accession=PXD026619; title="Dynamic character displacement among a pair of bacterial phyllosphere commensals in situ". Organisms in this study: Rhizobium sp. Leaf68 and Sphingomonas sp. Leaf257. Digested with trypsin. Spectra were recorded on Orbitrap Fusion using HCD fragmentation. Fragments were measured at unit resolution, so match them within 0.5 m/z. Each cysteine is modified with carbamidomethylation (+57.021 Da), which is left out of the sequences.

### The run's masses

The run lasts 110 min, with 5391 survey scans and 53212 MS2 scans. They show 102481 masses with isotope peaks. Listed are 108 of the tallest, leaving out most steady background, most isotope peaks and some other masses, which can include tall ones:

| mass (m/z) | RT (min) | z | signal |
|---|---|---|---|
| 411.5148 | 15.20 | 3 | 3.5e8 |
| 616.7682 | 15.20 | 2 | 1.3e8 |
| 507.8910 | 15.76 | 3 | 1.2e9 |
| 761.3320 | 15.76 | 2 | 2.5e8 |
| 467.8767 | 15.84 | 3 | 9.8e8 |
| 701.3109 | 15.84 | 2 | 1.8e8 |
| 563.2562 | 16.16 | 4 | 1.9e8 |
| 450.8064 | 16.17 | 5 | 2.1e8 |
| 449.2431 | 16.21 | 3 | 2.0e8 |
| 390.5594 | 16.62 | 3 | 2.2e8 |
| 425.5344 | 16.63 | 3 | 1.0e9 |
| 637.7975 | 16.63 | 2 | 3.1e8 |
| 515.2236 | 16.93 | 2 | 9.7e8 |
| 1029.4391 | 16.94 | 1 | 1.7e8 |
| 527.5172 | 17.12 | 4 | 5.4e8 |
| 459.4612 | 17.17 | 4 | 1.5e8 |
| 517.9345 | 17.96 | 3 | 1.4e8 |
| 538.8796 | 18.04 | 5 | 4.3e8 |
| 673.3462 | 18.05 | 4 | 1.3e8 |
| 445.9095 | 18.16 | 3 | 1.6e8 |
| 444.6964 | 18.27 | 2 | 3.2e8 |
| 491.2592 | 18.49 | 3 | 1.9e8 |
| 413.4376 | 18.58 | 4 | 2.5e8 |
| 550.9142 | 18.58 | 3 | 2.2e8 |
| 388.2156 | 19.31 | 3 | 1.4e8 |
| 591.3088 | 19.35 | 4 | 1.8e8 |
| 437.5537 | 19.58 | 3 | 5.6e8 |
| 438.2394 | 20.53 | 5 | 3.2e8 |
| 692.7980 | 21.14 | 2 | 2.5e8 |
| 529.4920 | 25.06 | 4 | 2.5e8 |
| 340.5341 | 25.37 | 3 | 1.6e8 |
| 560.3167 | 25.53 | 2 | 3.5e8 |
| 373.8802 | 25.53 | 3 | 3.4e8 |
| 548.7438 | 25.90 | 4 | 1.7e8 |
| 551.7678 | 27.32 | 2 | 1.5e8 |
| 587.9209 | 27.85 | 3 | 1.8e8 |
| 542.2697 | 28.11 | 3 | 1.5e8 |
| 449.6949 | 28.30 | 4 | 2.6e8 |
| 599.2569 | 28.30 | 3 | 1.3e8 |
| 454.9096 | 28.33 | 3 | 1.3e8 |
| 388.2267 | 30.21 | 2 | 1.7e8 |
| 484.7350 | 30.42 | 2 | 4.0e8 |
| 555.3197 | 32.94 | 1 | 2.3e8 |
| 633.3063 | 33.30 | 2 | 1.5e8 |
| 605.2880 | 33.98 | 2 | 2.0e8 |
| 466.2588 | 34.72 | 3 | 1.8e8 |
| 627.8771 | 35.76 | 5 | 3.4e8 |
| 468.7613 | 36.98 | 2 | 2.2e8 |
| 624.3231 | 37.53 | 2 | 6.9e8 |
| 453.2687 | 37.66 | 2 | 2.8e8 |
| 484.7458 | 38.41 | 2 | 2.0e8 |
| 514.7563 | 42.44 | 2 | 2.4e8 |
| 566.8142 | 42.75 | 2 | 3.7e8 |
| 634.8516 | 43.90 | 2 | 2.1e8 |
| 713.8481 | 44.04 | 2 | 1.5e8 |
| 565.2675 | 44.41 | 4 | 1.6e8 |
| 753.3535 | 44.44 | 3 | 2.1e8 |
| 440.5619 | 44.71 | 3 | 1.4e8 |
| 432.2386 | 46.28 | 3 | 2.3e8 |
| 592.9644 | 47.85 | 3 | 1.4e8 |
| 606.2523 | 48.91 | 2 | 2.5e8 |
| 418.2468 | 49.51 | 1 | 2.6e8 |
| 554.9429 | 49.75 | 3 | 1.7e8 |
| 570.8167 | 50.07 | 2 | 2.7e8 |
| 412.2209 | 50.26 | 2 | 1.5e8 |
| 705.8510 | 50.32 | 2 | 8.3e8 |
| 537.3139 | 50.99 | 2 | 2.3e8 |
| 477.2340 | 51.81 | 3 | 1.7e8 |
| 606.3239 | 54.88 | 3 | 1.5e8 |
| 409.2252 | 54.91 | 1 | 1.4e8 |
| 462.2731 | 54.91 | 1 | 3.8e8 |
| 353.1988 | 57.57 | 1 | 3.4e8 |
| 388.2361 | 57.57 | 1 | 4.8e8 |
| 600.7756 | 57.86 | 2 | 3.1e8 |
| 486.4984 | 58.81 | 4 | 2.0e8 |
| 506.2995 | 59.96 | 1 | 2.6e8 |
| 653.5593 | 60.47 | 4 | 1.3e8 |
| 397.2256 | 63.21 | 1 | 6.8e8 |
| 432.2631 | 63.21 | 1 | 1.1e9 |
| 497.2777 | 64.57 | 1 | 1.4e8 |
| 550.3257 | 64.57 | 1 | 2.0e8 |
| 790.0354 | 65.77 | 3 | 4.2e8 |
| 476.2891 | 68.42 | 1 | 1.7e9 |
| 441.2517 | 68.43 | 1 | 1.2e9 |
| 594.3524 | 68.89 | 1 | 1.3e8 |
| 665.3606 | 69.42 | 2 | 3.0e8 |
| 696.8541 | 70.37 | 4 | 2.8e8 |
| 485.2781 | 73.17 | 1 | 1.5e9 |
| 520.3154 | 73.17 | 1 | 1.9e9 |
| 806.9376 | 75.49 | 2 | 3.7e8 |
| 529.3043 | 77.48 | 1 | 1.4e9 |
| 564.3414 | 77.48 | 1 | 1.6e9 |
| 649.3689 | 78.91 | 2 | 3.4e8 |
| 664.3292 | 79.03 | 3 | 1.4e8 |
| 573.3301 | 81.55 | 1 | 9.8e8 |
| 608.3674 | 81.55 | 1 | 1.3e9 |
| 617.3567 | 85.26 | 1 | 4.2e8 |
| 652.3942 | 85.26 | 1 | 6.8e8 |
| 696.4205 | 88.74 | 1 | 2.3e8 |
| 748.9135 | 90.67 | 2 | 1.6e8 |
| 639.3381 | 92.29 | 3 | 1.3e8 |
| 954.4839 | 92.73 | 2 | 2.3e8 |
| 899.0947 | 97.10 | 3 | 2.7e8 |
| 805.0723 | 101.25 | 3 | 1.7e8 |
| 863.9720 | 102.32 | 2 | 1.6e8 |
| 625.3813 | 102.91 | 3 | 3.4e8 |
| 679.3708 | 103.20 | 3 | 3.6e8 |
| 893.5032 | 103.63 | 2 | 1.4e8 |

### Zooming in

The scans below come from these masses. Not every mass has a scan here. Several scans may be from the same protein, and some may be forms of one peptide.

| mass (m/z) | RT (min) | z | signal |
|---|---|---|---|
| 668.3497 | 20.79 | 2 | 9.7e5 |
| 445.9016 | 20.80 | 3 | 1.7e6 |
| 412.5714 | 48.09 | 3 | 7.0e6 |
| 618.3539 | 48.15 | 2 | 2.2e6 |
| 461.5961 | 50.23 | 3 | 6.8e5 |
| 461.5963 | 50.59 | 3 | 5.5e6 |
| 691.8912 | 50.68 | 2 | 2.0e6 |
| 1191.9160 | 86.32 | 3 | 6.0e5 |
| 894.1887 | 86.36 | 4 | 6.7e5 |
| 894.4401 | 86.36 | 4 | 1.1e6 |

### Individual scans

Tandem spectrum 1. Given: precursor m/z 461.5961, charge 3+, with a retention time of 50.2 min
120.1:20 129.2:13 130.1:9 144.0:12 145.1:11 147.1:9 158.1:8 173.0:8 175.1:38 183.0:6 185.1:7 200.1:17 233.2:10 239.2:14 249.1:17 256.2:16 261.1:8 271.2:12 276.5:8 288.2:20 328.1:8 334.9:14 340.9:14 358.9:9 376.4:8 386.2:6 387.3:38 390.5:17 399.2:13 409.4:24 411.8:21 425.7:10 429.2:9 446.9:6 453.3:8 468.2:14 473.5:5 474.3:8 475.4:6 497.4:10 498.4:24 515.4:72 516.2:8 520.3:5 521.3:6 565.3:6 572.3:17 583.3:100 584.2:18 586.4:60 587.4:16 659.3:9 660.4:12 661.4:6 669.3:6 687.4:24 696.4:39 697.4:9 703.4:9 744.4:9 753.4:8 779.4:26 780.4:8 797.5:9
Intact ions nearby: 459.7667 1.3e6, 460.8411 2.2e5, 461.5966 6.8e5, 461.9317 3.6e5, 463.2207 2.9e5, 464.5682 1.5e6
Peptide candidates:
- VRPDDLTAQVIR: 99%
Assigned peaks:
- b5, 583.3
- y4, 515.4
- y5, 586.4
- b6, 696.4
- y3, 387.3
- y1, 175.1
- b7-H2O, 779.4
- y6, 687.4
- y4-NH3, 498.4
- y2, 288.2
- b5 13C, 584.2
- b2, 256.2
- y5 13C, 587.4
- b2-NH3, 239.2
- b7^2, 399.2
- y2-NH3, 271.2
- y4-H2O, 497.4
- b6 13C, 697.4
- b7, 797.5
- y4 13C, 516.2
- b7-H2O 13C, 780.4
- y1-NH3, 158.1
- b5-H2O, 565.3

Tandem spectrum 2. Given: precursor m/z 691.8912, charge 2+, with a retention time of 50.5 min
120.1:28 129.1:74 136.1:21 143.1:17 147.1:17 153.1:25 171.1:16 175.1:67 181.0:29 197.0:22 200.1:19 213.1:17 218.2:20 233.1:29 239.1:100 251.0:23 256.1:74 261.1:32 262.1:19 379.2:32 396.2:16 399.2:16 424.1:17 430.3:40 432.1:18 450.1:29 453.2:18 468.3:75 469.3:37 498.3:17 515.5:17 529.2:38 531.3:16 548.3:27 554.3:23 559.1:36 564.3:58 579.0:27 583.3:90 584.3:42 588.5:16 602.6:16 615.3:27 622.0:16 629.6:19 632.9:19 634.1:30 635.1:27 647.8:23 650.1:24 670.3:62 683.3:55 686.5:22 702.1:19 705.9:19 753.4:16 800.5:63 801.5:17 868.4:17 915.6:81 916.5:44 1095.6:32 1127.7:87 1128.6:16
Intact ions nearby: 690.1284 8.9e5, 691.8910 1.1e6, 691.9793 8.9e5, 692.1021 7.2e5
The same neutral mass as scan 1, in a different charge state and at about the same time. Shared peaks include that scan's b2, b5, b7^2, y1 and y4.
Peptide candidates:
- VRPDDLTAQVIR: 99%
Assigned peaks:
- b2-NH3, 239.1
- b5, 583.3
- y10, 1127.7
- y8, 915.6
- b4, 468.3
- b2, 256.1
- y1, 175.1
- y7, 800.5
- y10^2, 564.3
- prec-H2O^2, 683.3
- y8 13C, 916.5
- b5 13C, 584.3
- b10, 1095.6
- b10^2, 548.3
- y4, 515.5
- y7 13C, 801.5
- b8, 868.4
- b7^2, 399.2
- y10 13C, 1128.6

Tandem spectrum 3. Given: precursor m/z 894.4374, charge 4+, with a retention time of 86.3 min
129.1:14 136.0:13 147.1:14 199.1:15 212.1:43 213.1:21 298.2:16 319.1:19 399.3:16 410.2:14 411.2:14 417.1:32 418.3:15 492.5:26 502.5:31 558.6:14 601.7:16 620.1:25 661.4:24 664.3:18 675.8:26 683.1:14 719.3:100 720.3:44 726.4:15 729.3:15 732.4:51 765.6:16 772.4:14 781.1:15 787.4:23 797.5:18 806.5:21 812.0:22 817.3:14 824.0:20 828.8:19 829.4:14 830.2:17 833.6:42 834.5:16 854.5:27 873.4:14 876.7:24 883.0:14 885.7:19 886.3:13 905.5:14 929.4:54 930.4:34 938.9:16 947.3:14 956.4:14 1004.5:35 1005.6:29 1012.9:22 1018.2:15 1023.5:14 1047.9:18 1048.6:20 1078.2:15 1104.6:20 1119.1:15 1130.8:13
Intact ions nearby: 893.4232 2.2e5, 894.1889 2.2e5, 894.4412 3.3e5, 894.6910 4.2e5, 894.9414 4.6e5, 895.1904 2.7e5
Peptide candidates:
- VPMGGYNPLPNPELAAARPGAYMGMGQTAENVATK selected as M+1: 75%
- VPMGGYN(+0.98)PLPNPELAAARPGAYMGMGQTAENVATK: 10%
- other: 15%
Assigned peaks, taking the likeliest candidate:
- b7, 719.3
- b9, 929.4
- y7, 732.4
- b7 13C, 720.3
- y8, 833.6
- b9 13C, 930.4
- y8^2, 417.1
- y6, 661.4
- y20^2, 1012.9
- y22^2, 1104.6
- y3, 319.1
- y21^2, 1047.9
- y8 13C, 834.5
- b22^2, 1119.1
- y4, 418.3
- y1-H2O, 129.1
- y1, 147.1
- immonium Y, 136.0

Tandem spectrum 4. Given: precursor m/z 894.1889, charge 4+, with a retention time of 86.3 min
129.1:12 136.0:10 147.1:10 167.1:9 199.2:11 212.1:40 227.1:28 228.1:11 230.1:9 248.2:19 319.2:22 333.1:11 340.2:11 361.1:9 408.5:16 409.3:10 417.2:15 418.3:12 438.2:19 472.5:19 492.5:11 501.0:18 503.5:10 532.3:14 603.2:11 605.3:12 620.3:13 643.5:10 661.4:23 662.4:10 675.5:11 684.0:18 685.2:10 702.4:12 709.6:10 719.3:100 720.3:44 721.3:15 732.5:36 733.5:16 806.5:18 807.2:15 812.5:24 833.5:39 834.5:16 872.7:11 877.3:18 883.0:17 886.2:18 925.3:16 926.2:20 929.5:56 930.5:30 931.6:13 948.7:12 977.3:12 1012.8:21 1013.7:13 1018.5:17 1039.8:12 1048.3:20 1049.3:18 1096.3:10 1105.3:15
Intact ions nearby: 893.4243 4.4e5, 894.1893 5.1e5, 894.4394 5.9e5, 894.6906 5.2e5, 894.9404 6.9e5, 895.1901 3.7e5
Peptide candidates:
- VPMGGYNPLPNPELAAARPGAYMGMGQTAENVATK: 99%
Assigned peaks:
- b7, 719.3
- b9, 929.5
- b7 13C, 720.3
- y8, 833.5
- y7, 732.5
- b9 13C, 930.5
- y6, 661.4
- y3, 319.2
- y20^2, 1012.8
- y21^2, 1048.3
- y2, 248.2
- y10, 1018.5
- b18^2, 925.3
- y8 13C, 834.5
- y7 13C, 733.5
- y8^2, 417.2
- y5, 532.3
- y4, 418.3
- b6, 605.3
- y19^2, 977.3
- y1-H2O, 129.1
- immonium Y, 136.0
- y1, 147.1
- y6 13C, 662.4

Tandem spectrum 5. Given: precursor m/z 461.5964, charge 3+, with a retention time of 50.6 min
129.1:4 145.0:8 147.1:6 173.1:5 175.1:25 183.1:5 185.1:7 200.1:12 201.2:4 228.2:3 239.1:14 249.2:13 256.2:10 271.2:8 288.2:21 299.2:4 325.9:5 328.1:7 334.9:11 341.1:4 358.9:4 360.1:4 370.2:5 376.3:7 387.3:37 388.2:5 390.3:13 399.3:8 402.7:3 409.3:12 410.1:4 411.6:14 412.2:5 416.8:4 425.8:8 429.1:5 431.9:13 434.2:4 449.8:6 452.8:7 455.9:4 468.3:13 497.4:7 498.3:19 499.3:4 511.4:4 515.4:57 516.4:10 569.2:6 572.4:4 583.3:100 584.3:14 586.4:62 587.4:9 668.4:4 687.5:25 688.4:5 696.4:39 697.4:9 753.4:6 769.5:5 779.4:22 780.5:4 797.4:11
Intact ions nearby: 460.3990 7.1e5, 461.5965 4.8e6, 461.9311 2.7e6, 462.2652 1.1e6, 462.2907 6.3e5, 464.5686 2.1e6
Same neutral mass as scan 2, at another charge and at about the same time. The peaks in common include scan 2's b2, b4, b5, b7^2, y1 and y4.
Peptide candidates:
- VRPDDLTAQVIR: 99%
Assigned peaks:
- b5, 583.3
- y5, 586.4
- y4, 515.4
- b6, 696.4
- y3, 387.3
- y6, 687.5
- y1, 175.1
- b7-H2O, 779.4
- y2, 288.2
- y4-NH3, 498.3
- b2-NH3, 239.1
- b5 13C, 584.3
- b7-H2O^2, 390.3
- b4, 468.3
- b7, 797.4
- b2, 256.2
- y4 13C, 516.4
- y5 13C, 587.4
- b6 13C, 697.4
- b7^2, 399.3
- y2-NH3, 271.2
- y4-H2O, 497.4
- y3-NH3, 370.2
- y6 13C, 688.4
- y3 13C, 388.2
- b7-H2O 13C, 780.5
- y4-NH3 13C, 499.3
- a2, 228.2

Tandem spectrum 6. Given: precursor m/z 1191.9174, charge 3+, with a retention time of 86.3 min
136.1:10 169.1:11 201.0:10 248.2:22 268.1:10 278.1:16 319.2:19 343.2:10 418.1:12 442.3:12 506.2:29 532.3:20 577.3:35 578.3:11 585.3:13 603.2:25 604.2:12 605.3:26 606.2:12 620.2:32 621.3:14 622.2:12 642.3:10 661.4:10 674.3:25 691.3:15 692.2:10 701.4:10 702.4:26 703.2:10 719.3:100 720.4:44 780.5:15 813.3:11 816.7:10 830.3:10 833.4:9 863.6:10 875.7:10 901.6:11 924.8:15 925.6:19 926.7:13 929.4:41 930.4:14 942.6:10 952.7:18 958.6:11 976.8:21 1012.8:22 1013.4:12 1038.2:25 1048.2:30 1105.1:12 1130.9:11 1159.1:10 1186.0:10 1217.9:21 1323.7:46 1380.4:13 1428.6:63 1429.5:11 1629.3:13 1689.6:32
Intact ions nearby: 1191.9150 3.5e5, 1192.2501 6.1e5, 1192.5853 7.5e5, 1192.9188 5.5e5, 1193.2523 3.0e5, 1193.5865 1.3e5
The same neutral mass as scan 4, in a different charge state and at about the same time. The peaks in common include that scan's b9, y2, y3, y5, y6, y8, y20^2 and y21^2.
Peptide candidates:
- VPMGGYNPLPNPELAAARPGAYMGMGQTAENVATK: 99%
Assigned peaks:
- b7, 719.3
- y28^2, 1428.6
- b7 13C, 720.4
- b9, 929.4
- a6, 577.3
- y33^2, 1689.6
- y21^2, 1048.2
- b7-NH3, 702.4
- b6, 605.3
- y2, 248.2
- y20^2, 1012.8
- y24^2, 1217.9
- y5, 532.3
- y3, 319.2
- y28^3, 952.7
- a7, 691.3
- b9 13C, 930.4
- b5, 442.3
- b6 13C, 606.2
- a2, 169.1
- immonium Y, 136.1
- y6, 661.4
- y17^2, 863.6
- b7-H2O, 701.4
- prec-H2O^3, 1186.0
- y34^3, 1159.1
- y8, 833.4

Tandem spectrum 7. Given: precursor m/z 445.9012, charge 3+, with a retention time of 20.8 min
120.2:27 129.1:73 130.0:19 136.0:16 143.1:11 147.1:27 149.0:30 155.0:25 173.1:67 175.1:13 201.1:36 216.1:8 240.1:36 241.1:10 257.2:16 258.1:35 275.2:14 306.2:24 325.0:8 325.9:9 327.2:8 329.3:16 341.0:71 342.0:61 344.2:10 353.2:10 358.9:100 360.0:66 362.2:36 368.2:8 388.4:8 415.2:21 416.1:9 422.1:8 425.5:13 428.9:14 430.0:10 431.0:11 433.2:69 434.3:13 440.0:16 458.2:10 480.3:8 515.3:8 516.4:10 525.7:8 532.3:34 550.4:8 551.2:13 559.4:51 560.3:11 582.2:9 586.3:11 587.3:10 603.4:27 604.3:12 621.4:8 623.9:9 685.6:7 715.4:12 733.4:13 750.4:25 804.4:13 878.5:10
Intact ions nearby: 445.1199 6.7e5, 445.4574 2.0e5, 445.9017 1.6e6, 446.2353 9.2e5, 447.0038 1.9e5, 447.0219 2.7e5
Peptide candidates:
- AEQEKFAVASQK: 99%
Assigned peaks:
- y1-H2O, 129.1
- y4, 433.2
- a2, 173.1
- y3, 362.2
- b2, 201.1
- y2-NH3, 258.1
- y5, 532.3
- y6, 603.4
- immonium F, 120.2
- y1, 147.1
- y7, 750.4
- y4-H2O, 415.2
- y2, 275.2
- b6, 733.4
- y4 13C, 434.3
- b7, 804.4
- y6 13C, 604.3
- b5, 586.3
- b4, 458.2
- y3-H2O, 344.2
- y8, 878.5
- y11^3, 422.1

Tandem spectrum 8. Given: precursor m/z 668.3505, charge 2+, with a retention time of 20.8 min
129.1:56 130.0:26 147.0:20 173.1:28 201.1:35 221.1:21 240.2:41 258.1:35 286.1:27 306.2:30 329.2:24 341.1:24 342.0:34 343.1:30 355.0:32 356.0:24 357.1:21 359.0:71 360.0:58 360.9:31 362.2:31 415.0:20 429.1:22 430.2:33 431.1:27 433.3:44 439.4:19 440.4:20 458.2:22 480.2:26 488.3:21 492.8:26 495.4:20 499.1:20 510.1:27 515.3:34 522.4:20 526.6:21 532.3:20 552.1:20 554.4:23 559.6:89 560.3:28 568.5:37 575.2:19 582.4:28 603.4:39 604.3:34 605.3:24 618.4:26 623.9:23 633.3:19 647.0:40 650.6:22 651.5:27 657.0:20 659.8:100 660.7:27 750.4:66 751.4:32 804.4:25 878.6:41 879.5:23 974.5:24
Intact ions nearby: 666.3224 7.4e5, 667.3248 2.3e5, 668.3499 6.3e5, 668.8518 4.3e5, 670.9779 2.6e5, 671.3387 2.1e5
Same neutral mass as scan 7, in a different charge state and at about the same time. The peaks in common include that scan's b7, y1, y3, y4, y5, y6, y7 and y8.
Peptide candidates:
- AEQEKFAVASQK: 99%
Assigned peaks:
- y7, 750.4
- y1-H2O, 129.1
- y4, 433.3
- y8, 878.6
- y6, 603.4
- y10^2, 568.5
- b2, 201.1
- a4, 430.2
- y7 13C, 751.4
- y3, 362.2
- a2, 173.1
- b7, 804.4
- b3, 329.2
- b9, 974.5
- y8 13C, 879.5
- b4, 458.2
- y5, 532.3
- y1, 147.0

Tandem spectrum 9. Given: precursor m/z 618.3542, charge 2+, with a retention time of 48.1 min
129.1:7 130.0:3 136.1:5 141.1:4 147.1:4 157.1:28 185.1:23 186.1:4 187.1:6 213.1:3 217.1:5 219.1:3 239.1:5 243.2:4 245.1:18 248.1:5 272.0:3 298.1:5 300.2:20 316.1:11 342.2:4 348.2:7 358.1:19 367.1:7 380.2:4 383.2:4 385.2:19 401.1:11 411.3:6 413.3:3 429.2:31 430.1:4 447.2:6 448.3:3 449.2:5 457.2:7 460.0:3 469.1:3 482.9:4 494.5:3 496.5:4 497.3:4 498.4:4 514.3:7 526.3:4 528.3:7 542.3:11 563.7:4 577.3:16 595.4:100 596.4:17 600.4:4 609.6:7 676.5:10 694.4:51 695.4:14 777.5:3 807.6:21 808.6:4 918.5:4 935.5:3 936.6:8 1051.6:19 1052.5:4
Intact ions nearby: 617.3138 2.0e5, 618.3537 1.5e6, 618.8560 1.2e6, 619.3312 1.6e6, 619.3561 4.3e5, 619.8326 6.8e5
Peptide candidates:
- LADEIVPIHTK: 99%
Assigned peaks:
- y5, 595.4
- y6, 694.4
- b4, 429.2
- a2, 157.1
- b2, 185.1
- y7, 807.6
- b3, 300.2
- y3, 385.2
- y9, 1051.6
- y5 13C, 596.4
- y5-H2O, 577.3
- y6 13C, 695.4
- b5, 542.3
- a4, 401.1
- y6-H2O, 676.5
- y8, 936.6
- y1-H2O, 129.1
- a5, 514.3
- y3-H2O, 367.1
- b4-H2O, 411.3
- y2, 248.1
- y9^2, 526.3
- y1, 147.1
- y4, 498.4
- b4 13C, 430.1
- y9 13C, 1052.5
- y7 13C, 808.6
- y8-H2O, 918.5

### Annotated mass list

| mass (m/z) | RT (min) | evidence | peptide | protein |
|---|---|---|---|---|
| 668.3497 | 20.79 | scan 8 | AEQEKFAVASQK | Thiolase family protein (A0ABU5LNG7) |
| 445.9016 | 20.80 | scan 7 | AEQEKFAVASQK | Thiolase family protein (A0ABU5LNG7) |
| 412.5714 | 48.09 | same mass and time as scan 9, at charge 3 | LADEIVPIHTK | Thiolase family protein (A0ABU5LNG7) |
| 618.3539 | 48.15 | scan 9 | LADEIVPIHTK | Thiolase family protein (A0ABU5LNG7) |
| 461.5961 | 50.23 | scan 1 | VRPDDLTAQVIR | Thiolase family protein (A0ABU5LNG7) |
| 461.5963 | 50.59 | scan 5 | VRPDDLTAQVIR | Thiolase family protein (A0ABU5LNG7) |
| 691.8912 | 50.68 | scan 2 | VRPDDLTAQVIR | Thiolase family protein (A0ABU5LNG7) |
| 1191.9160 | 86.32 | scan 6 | VPMGGYNPLPNPELAAARPGAYMGMGQTAENVATK | Thiolase family protein (A0ABU5LNG7) |
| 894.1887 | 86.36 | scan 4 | VPMGGYNPLPNPELAAARPGAYMGMGQTAENVATK | Thiolase family protein (A0ABU5LNG7) |
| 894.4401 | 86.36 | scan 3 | VPMGGYNPLPNPELAAARPGAYMGMGQTAENVATK selected as M+1 (uncertain) | Thiolase family protein (A0ABU5LNG7) |

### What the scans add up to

- Scans 1, 2, 3, 4, 5, 6, 7, 8 and 9: 4 peptides of Thiolase family protein (N4G62_05440, A0ABU5LNG7, Sphingomonas sanguinis). These scans cover residues 25-36, 123-157, 163-174 and 185-195 of its 378 residues.